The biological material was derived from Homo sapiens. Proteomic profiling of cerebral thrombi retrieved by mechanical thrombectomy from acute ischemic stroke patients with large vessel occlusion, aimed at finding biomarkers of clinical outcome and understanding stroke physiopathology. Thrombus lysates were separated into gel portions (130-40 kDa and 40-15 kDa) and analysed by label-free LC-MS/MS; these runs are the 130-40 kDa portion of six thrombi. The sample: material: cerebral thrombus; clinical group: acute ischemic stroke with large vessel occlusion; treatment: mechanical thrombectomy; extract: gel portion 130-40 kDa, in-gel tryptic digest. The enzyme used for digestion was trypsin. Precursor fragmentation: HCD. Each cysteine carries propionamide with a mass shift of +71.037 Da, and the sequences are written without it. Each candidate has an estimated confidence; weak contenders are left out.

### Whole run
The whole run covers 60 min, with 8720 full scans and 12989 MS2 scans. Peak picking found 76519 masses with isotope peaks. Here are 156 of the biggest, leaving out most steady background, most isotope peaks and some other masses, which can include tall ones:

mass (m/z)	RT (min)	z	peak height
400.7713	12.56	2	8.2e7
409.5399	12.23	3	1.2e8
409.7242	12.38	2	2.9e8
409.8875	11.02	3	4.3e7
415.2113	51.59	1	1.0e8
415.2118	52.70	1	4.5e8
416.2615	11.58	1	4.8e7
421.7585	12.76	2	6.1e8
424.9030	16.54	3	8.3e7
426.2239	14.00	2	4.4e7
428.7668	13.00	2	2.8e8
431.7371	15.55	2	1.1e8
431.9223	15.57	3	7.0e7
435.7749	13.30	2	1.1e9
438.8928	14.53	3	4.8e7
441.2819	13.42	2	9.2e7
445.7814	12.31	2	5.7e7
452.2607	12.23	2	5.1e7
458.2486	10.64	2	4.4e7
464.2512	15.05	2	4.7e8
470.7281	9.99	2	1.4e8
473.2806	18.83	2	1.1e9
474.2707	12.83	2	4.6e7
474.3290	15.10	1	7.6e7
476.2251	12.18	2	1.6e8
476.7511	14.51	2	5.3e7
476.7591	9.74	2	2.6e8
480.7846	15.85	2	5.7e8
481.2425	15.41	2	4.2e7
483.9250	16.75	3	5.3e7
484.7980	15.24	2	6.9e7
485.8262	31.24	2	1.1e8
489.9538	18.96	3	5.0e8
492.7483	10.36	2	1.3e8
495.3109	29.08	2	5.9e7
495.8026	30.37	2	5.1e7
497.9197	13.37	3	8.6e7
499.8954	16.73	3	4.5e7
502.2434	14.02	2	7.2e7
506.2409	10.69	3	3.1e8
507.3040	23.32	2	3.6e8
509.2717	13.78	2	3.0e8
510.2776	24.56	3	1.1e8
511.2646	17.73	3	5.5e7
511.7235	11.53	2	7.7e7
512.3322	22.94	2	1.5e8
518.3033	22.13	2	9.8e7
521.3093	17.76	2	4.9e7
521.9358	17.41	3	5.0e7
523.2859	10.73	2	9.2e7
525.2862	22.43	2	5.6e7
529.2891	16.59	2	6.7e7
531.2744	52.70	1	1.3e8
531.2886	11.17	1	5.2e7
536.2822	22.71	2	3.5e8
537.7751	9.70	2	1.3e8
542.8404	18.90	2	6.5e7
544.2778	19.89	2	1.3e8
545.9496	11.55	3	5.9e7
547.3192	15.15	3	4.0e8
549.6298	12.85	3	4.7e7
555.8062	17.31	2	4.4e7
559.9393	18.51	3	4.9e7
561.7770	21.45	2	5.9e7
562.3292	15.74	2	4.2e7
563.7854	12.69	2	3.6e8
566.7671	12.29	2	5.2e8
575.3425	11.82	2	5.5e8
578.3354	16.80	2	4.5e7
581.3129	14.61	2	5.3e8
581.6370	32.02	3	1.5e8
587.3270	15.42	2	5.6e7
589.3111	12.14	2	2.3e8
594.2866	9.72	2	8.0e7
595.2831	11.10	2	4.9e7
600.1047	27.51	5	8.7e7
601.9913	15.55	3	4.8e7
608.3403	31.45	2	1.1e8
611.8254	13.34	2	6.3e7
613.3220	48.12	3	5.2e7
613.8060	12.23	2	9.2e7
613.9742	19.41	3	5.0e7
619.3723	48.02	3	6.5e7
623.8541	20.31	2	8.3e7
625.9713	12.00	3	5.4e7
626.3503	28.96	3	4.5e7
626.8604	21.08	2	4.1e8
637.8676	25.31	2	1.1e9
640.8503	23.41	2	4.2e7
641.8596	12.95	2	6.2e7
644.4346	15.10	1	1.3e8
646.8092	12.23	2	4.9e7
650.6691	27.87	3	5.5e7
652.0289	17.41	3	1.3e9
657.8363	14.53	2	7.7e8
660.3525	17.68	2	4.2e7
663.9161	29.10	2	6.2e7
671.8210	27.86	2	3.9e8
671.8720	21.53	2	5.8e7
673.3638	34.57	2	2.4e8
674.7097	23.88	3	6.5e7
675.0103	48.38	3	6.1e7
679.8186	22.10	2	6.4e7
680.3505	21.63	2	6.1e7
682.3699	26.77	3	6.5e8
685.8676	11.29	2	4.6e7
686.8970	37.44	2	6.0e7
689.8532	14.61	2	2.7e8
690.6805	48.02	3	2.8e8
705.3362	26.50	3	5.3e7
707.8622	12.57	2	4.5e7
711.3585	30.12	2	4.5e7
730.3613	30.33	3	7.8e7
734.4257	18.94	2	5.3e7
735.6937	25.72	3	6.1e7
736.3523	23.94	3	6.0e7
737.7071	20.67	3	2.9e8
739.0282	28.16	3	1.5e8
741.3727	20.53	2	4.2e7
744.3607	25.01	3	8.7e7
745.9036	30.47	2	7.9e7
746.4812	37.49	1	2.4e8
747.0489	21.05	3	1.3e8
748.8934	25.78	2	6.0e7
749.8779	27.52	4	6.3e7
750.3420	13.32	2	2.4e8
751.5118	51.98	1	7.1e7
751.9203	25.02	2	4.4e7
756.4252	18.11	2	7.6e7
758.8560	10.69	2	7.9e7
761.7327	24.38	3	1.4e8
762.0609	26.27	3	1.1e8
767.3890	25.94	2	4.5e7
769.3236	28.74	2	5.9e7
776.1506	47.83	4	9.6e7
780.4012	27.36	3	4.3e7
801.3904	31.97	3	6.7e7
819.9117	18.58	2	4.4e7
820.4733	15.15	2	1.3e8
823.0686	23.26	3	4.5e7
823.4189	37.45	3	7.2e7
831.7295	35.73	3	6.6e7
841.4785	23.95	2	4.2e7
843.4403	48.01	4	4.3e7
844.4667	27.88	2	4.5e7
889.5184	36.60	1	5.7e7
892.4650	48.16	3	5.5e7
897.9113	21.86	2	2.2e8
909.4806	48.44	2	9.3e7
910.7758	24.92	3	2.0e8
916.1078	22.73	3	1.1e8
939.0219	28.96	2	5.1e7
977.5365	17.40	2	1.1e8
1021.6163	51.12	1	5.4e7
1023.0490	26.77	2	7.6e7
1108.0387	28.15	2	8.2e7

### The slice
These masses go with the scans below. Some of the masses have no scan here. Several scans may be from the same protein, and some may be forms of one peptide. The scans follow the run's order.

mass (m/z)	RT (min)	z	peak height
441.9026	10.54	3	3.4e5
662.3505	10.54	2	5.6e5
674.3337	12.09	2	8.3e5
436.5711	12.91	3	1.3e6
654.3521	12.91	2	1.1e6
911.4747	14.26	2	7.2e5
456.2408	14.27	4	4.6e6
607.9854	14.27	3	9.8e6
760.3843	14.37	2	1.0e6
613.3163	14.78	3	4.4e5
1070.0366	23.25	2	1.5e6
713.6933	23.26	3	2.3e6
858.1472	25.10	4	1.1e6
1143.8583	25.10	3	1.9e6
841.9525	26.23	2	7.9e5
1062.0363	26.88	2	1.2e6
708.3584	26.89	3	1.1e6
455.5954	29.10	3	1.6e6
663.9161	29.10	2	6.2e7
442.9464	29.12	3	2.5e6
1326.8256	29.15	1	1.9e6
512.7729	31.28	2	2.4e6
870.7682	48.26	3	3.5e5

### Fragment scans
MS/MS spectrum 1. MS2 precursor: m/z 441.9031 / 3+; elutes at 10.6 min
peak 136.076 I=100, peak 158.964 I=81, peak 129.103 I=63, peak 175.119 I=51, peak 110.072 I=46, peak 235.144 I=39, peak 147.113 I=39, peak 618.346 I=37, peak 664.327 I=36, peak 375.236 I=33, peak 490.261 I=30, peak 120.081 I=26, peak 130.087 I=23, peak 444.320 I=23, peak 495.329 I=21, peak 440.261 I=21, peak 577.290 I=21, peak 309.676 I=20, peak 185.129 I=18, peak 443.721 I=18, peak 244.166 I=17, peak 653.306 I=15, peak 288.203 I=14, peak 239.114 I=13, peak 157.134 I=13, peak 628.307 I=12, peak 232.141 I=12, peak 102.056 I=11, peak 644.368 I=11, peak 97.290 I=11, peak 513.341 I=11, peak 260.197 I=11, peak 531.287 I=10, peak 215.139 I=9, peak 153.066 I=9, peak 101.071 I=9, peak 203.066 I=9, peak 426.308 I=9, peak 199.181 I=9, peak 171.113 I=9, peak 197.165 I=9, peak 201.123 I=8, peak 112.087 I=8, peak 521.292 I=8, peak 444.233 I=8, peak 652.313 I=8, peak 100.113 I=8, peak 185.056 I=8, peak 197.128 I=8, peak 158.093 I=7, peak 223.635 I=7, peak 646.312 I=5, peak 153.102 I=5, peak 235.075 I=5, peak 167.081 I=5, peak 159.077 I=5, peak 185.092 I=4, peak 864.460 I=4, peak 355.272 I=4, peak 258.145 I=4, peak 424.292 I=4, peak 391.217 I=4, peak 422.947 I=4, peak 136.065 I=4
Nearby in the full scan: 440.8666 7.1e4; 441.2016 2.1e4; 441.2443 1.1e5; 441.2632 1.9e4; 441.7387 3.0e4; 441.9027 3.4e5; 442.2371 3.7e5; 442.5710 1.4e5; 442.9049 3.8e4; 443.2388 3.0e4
Fragment matches: 112.087 = R-NH3 immonium | 158.093 = y1-NH3 | 175.119 = y1 | 288.203 = y2 | 355.272 = b3 | 375.236 = y3 | 426.308 = b4 | 490.261 = y4 | 495.329 = b5-H2O | 513.341 = b5 | 577.290 = y5 | 646.312 = y6-H2O | 664.327 = y6
Top hit: KLIASM(+15.99)SSDSLR (prob. 99%)

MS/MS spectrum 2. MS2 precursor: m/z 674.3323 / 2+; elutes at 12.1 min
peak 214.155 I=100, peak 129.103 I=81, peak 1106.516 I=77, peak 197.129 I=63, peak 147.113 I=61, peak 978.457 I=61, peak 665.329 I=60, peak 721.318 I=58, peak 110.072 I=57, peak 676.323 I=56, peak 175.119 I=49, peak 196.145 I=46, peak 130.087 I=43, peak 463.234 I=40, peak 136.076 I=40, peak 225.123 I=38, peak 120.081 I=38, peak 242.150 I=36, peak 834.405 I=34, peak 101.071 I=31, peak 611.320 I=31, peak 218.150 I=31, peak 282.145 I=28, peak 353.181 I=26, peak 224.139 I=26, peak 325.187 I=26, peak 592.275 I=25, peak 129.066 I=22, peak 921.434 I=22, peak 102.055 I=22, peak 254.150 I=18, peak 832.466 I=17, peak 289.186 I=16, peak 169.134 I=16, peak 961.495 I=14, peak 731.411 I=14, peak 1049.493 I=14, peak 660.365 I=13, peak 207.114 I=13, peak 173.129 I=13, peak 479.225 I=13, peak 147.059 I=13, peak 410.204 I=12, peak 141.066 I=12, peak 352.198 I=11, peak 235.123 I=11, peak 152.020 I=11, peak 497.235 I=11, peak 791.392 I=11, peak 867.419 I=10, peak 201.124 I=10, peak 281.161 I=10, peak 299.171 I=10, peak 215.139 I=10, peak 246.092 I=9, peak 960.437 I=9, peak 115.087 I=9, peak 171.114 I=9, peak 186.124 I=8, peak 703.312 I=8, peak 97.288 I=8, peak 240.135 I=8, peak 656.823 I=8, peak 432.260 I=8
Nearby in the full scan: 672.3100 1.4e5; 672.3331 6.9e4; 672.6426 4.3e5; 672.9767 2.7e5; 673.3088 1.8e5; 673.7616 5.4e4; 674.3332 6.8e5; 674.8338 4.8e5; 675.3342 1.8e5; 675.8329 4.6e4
Fragment matches: 101.071 = a1 | 102.055 = E immonium | 129.066 = internal GA | 129.103 = y1-H2O | 130.087 = y1-NH3 | 147.113 = y1 | 171.114 = internal LG | 201.124 = y2-NH3 | 214.155 = a2 | 218.150 = y2 | 224.139 = b2-H2O | 225.123 = b2-NH3 | 242.150 = b2 | 246.092 = internal CA | 281.161 = b3-H2O | 282.145 = b3-NH3 | 289.186 = y3 | 299.171 = b3 | 352.198 = b4-H2O | 353.181 = b4-NH3 | 410.204 = b5-NH3 | 463.234 = y4 | 497.235 = b6-NH3 | 592.275 = y5 | 665.329 = parent-H2O++ | 703.312 = y6-H2O | 721.318 = y6 | 834.405 = y7 | 867.419 = b9-H2O | 921.434 = y8 | 960.437 = y9-H2O | 978.457 = y9 | 1049.493 = y10 | 1106.516 = y11
Top hit: QLGAGSIEECAAK (prob. 99%)

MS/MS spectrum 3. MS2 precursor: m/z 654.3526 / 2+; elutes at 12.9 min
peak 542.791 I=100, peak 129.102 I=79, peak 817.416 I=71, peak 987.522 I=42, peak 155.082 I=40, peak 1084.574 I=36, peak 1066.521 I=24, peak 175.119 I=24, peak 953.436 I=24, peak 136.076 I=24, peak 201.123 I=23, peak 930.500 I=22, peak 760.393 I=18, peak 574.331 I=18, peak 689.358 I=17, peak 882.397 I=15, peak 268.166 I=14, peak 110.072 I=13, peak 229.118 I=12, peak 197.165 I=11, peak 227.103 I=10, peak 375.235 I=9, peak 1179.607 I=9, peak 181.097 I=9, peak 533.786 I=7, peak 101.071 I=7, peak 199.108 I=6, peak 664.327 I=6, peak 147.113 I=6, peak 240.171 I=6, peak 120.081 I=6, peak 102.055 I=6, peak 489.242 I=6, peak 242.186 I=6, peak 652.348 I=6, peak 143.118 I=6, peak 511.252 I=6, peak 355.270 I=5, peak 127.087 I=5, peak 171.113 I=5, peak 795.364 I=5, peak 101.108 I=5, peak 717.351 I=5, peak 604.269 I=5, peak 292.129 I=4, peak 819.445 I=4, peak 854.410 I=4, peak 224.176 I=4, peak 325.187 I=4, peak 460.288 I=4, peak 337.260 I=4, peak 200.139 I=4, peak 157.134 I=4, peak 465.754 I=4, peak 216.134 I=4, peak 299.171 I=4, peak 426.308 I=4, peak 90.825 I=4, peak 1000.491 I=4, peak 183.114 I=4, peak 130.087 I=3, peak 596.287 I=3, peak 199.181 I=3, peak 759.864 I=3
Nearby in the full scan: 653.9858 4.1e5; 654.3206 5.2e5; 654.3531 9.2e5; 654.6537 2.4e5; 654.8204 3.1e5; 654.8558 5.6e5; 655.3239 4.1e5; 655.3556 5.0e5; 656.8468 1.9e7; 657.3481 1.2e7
Relative to scan 1, the neutral mass is about 16.00 Da lighter. The peaks in common include that scan's b3, b4, y1, y3 and y6.
Fragment matches: 101.108 = a1 | 175.119 = y1 | 224.176 = b2-H2O | 242.186 = b2 | 337.260 = b3-H2O | 355.270 = b3 | 375.235 = y3 | 426.308 = b4 | 664.327 = y6 | 795.364 = y7 | 882.397 = y8 | 953.436 = y9 | 1066.521 = y10 | 1179.607 = y11
Top hit: KLIASMSSDSLR (prob. 99%)

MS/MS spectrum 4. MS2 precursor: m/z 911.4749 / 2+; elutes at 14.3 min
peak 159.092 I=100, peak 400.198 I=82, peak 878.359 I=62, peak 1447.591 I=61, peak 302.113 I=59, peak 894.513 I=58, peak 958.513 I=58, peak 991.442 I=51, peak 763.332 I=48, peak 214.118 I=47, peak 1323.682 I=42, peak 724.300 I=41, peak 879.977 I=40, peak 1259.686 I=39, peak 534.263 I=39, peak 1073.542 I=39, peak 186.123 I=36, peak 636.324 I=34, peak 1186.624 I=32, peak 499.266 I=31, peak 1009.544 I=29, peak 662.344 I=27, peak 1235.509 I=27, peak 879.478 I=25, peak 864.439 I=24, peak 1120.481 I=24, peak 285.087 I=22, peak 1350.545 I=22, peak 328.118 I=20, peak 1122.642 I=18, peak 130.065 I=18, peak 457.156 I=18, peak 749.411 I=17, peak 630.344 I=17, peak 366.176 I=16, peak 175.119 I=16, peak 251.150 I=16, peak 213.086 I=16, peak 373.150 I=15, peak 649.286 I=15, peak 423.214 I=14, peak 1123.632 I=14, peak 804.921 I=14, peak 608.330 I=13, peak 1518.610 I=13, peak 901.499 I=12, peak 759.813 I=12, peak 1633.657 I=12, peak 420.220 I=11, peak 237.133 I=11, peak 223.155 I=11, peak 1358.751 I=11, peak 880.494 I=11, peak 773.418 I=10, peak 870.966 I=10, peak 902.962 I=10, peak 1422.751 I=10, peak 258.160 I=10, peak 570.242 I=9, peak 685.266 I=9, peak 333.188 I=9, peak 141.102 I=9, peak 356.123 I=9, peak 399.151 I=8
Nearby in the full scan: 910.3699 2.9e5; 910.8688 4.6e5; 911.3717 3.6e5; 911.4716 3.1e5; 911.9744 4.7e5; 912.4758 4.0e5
Fragment matches: 159.092 = W immonium | 186.123 = a2 | 214.118 = b2 | 366.176 = internal HLD | 400.198 = b3 | 423.214 = internal WVH | 499.266 = b4 | 608.330 = a5 | 630.344 = y5-H2O | 636.324 = b5 | 662.344 = y12++ | 749.411 = b6 | 804.921 = y14++ | 864.439 = b7 | 879.478 = parent-CH4SO++ | 879.977 = parent-CH4SO++ isotope | 894.513 = y9-CH4SO | 901.499 = y8 | 902.962 = parent-NH3++ | 958.513 = y9 | 1009.544 = y10-CH4SO | 1073.542 = y10 | 1186.624 = y11 | 1259.686 = y12-CH4SO | 1323.682 = y12 | 1358.751 = y13-CH4SO | 1422.751 = y13
Top hit: NVWVHLDGPGVTRPM(+15.99)K (prob. 90%)
Probably mixed in: WDAPDDELDNDNSSAR (2+, m/z 910.37): 175.119 = y1 | 302.113 = b2 | 333.188 = y3 | 373.150 = b3 | 420.220 = y4 | 534.263 = y5 | 649.286 = y6 | 763.332 = y7 | 878.359 = y8 | 991.442 = y9 | 1120.481 = y10 | 1235.509 = y11 | 1350.545 = y12 | 1447.591 = y13 | 1633.657 = y15

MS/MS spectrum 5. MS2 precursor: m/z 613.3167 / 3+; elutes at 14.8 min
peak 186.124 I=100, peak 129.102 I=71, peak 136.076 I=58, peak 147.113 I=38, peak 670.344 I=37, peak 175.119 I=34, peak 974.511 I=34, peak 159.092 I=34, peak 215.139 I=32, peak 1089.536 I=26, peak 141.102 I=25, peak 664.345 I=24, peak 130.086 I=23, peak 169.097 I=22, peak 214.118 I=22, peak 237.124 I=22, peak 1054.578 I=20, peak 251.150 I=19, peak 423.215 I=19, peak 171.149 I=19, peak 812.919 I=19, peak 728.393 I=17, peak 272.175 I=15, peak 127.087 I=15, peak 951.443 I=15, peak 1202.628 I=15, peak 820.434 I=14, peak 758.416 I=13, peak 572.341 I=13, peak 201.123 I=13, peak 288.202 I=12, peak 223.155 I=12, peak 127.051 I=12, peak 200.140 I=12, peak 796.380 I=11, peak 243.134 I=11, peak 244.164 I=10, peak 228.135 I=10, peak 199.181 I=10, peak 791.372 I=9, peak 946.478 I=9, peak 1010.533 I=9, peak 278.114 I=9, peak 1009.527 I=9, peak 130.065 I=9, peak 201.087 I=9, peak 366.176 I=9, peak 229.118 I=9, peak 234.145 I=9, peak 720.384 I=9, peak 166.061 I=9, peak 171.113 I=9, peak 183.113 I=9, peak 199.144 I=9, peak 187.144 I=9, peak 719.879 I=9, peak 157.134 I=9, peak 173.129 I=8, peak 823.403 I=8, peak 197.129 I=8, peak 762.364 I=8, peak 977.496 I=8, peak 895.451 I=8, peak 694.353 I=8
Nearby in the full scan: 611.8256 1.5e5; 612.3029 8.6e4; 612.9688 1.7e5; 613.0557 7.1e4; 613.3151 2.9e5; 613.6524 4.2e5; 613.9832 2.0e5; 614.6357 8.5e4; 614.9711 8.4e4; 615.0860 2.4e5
Against scan 4, this peptide measures about 15.99 Da heavier. Recurring here: that scan's b2. Moved by the same mass, divided by the ion's charge: that scan's y9 to 974.511, y10 to 1089.536, y11 to 1202.628, y12++ to 670.344, y14++ to 812.919.
Fragment matches: 129.102 = y1-H2O | 130.086 = y1-NH3 | 147.113 = y1 | 159.092 = W immonium | 186.124 = a2 | 214.118 = b2 | 366.176 = internal HLD | 423.215 = internal WVH | 664.345 = y5 | 670.344 = y12++ | 719.879 = y13++ | 720.384 = y13++ isotope | 812.919 = y14++ | 820.434 = y7 | 974.511 = y9 | 1089.536 = y10 | 1202.628 = y11
Top hit: NVWVHLDGPGVTRPM(+31.99)K (prob. 80%)

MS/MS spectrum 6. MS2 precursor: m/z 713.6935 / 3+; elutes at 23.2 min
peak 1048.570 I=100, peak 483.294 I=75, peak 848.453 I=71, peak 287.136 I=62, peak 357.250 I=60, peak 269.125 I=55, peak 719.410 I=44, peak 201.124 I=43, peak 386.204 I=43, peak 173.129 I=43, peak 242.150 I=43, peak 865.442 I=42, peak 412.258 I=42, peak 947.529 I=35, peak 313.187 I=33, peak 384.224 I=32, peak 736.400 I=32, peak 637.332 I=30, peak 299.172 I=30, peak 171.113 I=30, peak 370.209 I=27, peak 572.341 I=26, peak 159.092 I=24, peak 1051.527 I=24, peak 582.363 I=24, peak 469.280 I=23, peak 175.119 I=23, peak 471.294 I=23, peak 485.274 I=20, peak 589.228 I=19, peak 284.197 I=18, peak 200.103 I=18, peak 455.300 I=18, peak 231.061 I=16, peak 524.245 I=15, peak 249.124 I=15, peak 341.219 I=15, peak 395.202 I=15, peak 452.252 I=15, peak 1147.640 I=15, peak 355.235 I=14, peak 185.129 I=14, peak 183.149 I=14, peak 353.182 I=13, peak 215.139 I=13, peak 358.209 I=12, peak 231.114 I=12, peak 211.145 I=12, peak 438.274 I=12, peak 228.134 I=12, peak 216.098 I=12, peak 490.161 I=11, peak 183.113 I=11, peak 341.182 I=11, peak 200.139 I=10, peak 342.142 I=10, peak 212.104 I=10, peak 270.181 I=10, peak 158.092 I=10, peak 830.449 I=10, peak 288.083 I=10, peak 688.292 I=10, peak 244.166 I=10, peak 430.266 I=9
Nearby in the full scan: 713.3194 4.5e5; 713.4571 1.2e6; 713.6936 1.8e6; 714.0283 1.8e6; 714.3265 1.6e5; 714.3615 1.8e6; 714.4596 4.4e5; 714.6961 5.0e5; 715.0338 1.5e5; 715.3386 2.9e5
Fragment matches: 269.125 = b3-H2O | 287.136 = b3 | 357.250 = y3 | 358.209 = a4 | 384.224 = internal QVVG | 386.204 = b4 | 471.294 = y4 | 485.274 = b5 | 572.341 = y5 | 719.410 = y6 | 830.449 = y7-H2O | 848.453 = y7 | 947.529 = y8 | 1048.570 = y9 | 1147.640 = y10
Top hit: GTQVVGSDM(+15.99)TVTVEFTNPLK (prob. 99%)

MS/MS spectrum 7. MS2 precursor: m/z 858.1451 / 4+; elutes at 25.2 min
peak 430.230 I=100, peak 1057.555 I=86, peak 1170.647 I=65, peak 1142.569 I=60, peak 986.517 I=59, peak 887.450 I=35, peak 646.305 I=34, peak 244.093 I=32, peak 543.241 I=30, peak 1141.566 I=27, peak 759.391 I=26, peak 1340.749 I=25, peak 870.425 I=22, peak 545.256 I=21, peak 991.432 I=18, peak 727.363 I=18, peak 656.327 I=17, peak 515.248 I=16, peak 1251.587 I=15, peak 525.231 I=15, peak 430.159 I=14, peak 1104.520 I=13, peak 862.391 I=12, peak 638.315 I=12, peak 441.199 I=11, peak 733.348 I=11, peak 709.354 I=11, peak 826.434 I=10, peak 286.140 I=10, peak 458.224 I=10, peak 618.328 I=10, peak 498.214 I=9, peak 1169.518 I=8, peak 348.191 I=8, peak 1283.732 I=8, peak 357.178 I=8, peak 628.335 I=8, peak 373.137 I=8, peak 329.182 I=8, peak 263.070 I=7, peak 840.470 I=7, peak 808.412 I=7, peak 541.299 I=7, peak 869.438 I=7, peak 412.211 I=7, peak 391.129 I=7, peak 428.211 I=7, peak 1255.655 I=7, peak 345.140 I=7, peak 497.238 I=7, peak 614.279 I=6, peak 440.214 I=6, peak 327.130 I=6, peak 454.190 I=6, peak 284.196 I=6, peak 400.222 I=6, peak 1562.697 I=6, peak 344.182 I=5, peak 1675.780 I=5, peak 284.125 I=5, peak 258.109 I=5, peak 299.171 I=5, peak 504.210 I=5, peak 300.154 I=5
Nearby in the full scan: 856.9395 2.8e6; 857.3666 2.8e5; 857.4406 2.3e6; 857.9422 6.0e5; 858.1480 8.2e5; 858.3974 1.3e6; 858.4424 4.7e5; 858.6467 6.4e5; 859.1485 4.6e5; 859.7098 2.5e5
Fragment matches: 348.191 = y3 | 430.230 = y4-NH3 | 618.328 = y6 | 733.348 = y7 | 862.391 = y8 | 991.432 = y9 | 1104.520 = y10 | 1251.587 = y11 | 1562.697 = b14 | 1675.780 = b15
Top hit: IVTNYFSAHDNDANLQM(+15.99)DIFLEEDGNVNSK (prob. 90%)

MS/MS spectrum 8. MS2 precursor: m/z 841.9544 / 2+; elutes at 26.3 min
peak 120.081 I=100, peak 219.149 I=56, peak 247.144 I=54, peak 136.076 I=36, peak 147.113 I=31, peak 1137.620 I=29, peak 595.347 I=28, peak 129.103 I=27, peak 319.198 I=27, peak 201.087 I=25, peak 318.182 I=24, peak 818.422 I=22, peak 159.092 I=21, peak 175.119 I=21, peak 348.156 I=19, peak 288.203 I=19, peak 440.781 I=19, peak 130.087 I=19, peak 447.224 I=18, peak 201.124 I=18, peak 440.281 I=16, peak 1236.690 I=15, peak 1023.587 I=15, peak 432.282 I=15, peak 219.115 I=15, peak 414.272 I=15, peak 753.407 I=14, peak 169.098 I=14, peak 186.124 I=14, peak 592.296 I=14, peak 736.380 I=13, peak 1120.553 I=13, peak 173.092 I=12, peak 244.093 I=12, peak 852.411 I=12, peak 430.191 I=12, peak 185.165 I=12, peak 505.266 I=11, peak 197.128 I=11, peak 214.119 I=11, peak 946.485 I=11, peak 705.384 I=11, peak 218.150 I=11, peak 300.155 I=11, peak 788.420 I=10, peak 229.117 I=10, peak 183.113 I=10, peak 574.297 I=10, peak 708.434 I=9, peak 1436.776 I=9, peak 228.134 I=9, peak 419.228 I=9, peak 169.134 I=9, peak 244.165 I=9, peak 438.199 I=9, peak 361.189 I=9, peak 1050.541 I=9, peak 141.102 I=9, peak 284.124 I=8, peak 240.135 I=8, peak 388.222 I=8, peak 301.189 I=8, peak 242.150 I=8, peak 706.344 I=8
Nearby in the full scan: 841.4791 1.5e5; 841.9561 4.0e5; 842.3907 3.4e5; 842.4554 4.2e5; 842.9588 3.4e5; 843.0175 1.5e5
Fragment matches: 120.081 = F immonium | 129.103 = y1-H2O | 130.087 = y1-NH3 | 136.076 = Y immonium | 147.113 = y1 | 173.092 = internal TA | 186.124 = internal VN-CO | 201.087 = internal AE | 201.124 = y2-NH3 | 214.119 = internal VN | 218.150 = y2 | 219.115 = internal FA | 219.149 = a2 | 229.117 = internal EV | 247.144 = b2 | 300.155 = internal AEV | 301.189 = y3-H2O | 318.182 = b3 | 319.198 = y3 | 348.156 = internal FAE | 414.272 = y4-H2O | 419.228 = a4 | 432.282 = y4 | 447.224 = b4 | 505.266 = internal DLIY | 595.347 = y5 | 708.434 = y6 | 1137.620 = y10 | 1236.690 = y11 | 1436.776 = y13
Top hit: VFAEVNSDLIYITAK (prob. 99%)

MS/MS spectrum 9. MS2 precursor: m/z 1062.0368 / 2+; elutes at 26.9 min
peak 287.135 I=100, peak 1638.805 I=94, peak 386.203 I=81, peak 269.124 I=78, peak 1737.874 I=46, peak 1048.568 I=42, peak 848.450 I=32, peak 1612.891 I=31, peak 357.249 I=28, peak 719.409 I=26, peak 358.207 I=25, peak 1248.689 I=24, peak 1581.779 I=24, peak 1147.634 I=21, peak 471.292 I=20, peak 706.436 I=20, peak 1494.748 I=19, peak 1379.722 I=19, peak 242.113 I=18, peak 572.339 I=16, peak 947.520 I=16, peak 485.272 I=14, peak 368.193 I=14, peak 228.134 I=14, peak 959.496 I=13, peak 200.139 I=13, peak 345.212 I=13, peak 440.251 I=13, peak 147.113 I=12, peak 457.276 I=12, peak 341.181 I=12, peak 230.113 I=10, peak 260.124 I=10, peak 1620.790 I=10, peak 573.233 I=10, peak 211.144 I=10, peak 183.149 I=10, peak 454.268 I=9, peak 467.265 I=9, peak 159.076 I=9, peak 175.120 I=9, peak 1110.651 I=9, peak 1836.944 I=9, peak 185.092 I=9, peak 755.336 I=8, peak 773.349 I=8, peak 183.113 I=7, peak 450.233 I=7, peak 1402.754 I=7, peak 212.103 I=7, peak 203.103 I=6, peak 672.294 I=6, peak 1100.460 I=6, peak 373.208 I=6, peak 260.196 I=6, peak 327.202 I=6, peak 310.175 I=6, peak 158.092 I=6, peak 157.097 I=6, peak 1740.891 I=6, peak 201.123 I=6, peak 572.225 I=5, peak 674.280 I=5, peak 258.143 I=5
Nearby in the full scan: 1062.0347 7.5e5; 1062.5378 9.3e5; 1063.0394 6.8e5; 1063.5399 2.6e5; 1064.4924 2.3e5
Relative to scan 6, the neutral mass is about 16.00 Da lighter. Recurring here: that scan's y3, y4, y5, y6, y7, y8, y9 and y10.
Fragment matches: 147.113 = y1 | 157.097 = internal VG | 159.076 = b2 | 183.113 = internal TV-H2O | 183.149 = internal PL-CO | 200.139 = internal QV-CO | 201.123 = internal TV | 211.144 = internal PL | 212.103 = internal NP | 228.134 = internal QV | 230.113 = internal TQ | 260.196 = y2 | 269.124 = b3-H2O | 287.135 = b3 | 327.202 = internal QVV | 357.249 = y3 | 358.207 = a4 | 368.193 = b4-H2O | 386.203 = b4 | 454.268 = y4-NH3 | 457.276 = a5 | 467.265 = b5-H2O | 471.292 = y4 | 485.272 = b5 | 572.339 = y5 | 719.409 = y6 | 848.450 = y7 | 947.520 = y8 | 1048.568 = y9 | 1147.634 = y10 | 1248.689 = y11 | 1379.722 = y12 | 1494.748 = y13 | 1581.779 = y14 | 1620.790 = y15-H2O | 1638.805 = y15 | 1737.874 = y16 | 1836.944 = y17
Top hit: GTQVVGSDMTVTVEFTNPLK (prob. 99%)

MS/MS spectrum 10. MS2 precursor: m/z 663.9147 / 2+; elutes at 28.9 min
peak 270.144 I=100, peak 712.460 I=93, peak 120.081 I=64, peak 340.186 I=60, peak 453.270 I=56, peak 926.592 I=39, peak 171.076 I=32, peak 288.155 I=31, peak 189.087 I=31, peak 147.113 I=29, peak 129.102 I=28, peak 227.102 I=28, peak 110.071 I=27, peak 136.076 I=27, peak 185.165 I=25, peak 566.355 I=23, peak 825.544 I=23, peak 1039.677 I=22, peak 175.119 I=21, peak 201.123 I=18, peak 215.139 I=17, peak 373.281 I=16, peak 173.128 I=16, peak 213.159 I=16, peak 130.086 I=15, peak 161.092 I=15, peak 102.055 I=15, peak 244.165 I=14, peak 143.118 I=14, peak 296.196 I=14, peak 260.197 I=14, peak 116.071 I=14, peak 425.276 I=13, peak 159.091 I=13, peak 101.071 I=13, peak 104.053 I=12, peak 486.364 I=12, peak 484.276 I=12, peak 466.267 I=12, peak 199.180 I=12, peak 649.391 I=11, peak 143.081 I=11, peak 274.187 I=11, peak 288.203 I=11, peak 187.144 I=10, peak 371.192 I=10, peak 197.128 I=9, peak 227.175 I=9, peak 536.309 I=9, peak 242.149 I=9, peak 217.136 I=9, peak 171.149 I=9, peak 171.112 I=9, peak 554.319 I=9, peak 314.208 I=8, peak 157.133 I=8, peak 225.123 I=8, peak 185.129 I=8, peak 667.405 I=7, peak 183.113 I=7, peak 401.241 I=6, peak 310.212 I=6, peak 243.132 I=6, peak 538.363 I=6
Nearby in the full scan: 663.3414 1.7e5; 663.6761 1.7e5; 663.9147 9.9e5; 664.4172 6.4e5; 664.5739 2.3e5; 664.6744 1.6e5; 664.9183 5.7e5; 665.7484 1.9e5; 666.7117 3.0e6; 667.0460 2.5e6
Fragment matches: 102.055 = E immonium | 129.102 = y1-H2O | 130.086 = y1-NH3 | 147.113 = y1 | 161.092 = a2 | 171.076 = b2-H2O | 189.087 = b2 | 260.197 = y2 | 270.144 = b3-H2O | 288.155 = b3 | 296.196 = internal TVL-H2O | 314.208 = internal TVL | 340.186 = internal IPE | 373.281 = y3 | 401.241 = b4 | 425.276 = internal LTIP | 453.270 = internal IPEI | 484.276 = b5-H2O | 486.364 = y4 | 566.355 = internal PEIII | 712.460 = y6 | 825.544 = y7 | 926.592 = y8 | 1039.677 = y9
Top hit: STVLTIPEIIIK (prob. 99%)

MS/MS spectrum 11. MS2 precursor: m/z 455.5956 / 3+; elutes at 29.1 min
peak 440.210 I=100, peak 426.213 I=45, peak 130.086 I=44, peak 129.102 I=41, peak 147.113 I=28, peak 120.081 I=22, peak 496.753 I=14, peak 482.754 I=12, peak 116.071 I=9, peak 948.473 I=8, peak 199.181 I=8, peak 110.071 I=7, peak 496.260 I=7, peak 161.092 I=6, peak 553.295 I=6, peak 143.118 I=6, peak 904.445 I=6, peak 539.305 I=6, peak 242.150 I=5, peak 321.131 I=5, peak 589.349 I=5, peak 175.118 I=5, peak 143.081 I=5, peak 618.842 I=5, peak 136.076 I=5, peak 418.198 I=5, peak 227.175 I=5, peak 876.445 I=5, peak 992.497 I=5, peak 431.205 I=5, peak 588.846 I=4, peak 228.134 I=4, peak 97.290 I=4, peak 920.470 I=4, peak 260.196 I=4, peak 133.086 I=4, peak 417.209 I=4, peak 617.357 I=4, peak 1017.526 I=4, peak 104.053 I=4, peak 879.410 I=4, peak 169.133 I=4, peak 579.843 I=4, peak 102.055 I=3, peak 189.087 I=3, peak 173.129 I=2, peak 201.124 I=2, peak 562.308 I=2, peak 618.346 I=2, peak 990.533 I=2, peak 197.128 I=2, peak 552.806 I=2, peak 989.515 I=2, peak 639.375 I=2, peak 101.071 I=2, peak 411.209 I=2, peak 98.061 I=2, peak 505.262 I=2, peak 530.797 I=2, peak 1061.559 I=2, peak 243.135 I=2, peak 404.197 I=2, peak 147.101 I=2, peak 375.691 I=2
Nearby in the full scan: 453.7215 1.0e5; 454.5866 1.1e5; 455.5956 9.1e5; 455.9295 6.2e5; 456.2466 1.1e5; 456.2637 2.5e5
Relative to scan 10, this peptide measures about 37.95 Da heavier. Shared peaks include that scan's b2, y1 and y2.
Fragment matches: 129.102 = y1-H2O | 130.086 = y1-NH3 | 147.113 = y1 | 161.092 = a2 | 189.087 = b2 | 260.196 = y2 | 530.797 = y9-NH3++ | 579.843 = y10-H2O++ | 588.846 = y10++ | 589.349 = y10++ isotope | 639.375 = y11++ | 879.410 = b8 | 992.497 = b9
Top hit: STVLTIPEIIIK + a calcium ion in place of two protons (+37.947 Da) (site open) (prob. 80%)

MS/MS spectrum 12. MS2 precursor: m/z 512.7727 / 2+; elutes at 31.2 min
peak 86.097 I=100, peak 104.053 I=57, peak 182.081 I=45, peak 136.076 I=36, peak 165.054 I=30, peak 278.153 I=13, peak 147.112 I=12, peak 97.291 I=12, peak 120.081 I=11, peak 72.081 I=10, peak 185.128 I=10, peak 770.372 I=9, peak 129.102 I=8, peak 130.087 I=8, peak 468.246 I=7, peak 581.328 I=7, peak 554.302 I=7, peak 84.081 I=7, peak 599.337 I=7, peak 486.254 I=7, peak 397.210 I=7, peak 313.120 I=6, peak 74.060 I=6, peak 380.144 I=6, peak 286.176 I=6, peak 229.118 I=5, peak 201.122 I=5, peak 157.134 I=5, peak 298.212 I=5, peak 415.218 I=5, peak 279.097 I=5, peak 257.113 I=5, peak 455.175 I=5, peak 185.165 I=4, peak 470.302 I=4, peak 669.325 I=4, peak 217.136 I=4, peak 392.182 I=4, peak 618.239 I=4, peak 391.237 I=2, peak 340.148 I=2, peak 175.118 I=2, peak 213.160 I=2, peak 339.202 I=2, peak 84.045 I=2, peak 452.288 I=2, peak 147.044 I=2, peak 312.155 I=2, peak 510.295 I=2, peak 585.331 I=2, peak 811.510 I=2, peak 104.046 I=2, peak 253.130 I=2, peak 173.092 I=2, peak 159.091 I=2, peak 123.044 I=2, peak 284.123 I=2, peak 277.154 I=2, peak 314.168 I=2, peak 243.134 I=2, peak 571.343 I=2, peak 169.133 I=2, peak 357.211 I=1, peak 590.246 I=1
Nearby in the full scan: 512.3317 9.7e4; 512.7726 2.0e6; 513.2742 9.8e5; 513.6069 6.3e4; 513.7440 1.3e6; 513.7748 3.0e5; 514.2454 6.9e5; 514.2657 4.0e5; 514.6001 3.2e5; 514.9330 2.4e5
Fragment matches: 74.060 = T immonium | 84.045 = E-H2O immonium | 86.097 = L/I immonium | 104.053 = M immonium | 136.076 = Y immonium | 157.134 = a2 | 173.092 = internal TA | 182.081 = y1 | 185.128 = b2 | 243.134 = internal LE | 286.176 = internal TAL | 298.212 = b3 | 313.120 = y2 | 314.168 = internal ALE | 415.218 = internal ALET | 510.295 = b5-H2O | 571.343 = a6 | 581.328 = b6-H2O | 599.337 = b6
Top hit: LALETALMY (prob. 98%)

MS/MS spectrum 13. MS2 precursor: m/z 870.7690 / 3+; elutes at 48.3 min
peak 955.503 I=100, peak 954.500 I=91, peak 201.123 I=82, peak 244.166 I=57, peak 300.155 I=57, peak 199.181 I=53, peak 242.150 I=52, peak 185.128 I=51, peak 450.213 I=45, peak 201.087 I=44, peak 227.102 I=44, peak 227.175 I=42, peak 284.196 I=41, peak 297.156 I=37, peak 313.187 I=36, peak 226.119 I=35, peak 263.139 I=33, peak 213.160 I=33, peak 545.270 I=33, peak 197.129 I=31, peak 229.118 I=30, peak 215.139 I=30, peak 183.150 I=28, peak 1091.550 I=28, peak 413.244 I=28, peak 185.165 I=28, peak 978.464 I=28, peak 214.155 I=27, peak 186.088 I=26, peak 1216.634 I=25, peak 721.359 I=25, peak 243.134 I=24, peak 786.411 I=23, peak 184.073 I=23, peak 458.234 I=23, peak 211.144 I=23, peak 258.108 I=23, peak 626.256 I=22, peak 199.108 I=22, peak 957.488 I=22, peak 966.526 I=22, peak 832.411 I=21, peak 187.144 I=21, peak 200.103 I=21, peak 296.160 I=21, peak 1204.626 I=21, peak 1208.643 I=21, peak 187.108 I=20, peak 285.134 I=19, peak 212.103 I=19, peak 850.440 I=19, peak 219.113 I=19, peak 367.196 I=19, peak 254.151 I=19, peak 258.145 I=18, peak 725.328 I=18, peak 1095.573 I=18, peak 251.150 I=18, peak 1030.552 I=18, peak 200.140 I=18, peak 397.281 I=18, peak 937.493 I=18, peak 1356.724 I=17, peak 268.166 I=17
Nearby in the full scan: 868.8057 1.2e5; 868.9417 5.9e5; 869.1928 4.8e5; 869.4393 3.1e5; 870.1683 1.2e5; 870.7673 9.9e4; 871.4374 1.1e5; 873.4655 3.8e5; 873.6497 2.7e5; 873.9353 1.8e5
Fragment matches: 201.087 = b2 | 300.155 = b3 | 413.244 = b4 | 450.213 = y3 | 721.359 = y6 | 978.464 = y8 | 1091.550 = y9 | 1204.626 = y10
Top hit: EAVLIQAGEYM(+15.99)GQLLEQASLHFF (prob. 90%)

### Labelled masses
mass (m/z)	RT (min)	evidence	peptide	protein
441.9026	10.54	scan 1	KLIASM(+15.99)SSDSLR	F13A1
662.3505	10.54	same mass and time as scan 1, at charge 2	KLIASM(+15.99)SSDSLR	F13A1
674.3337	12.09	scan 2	QLGAGSIEECAAK	PLG
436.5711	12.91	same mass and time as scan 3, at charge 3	KLIASMSSDSLR	F13A1
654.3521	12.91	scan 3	KLIASMSSDSLR	F13A1
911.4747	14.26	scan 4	NVWVHLDGPGVTRPM(+15.99)K	F13A1
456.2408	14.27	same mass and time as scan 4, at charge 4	NVWVHLDGPGVTRPM(+15.99)K	F13A1
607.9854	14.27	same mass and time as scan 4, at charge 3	NVWVHLDGPGVTRPM(+15.99)K	F13A1
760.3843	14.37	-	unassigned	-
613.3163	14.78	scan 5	NVWVHLDGPGVTRPM(+31.99)K (uncertain)	F13A1, if the peptide is right
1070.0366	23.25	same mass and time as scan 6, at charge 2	GTQVVGSDM(+15.99)TVTVEFTNPLK	F13A1
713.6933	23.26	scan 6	GTQVVGSDM(+15.99)TVTVEFTNPLK	F13A1
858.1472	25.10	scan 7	IVTNYFSAHDNDANLQM(+15.99)DIFLEEDGNVNSK	F13A1
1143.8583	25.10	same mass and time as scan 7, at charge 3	IVTNYFSAHDNDANLQM(+15.99)DIFLEEDGNVNSK	F13A1
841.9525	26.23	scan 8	VFAEVNSDLIYITAK	F13A1
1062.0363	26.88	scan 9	GTQVVGSDMTVTVEFTNPLK	F13A1
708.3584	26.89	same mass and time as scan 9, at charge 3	GTQVVGSDMTVTVEFTNPLK	F13A1
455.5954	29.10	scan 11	STVLTIPEIIIK and a calcium ion in place of two protons (+37.947 Da), position not fixed by the fragments (uncertain)	F13A1, if the peptide is right
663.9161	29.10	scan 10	STVLTIPEIIIK	F13A1
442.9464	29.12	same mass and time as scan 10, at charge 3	STVLTIPEIIIK	F13A1
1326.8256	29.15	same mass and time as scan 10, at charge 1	STVLTIPEIIIK	F13A1
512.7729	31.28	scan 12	LALETALMY	F13A1
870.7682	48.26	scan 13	EAVLIQAGEYM(+15.99)GQLLEQASLHFF	F13A1

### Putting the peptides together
- Scans 1, 3, 4, 6, 7, 8, 9, 10, 12 and 13: 8 peptides of Coagulation factor XIII A chain (F13A1, P00488). These scans cover residues 335-364, 432-446, 493-501, 586-608, 625-636, 639-658, 663-678 and 705-716 of its 732 residues. Scans 5 and 11 may belong here too.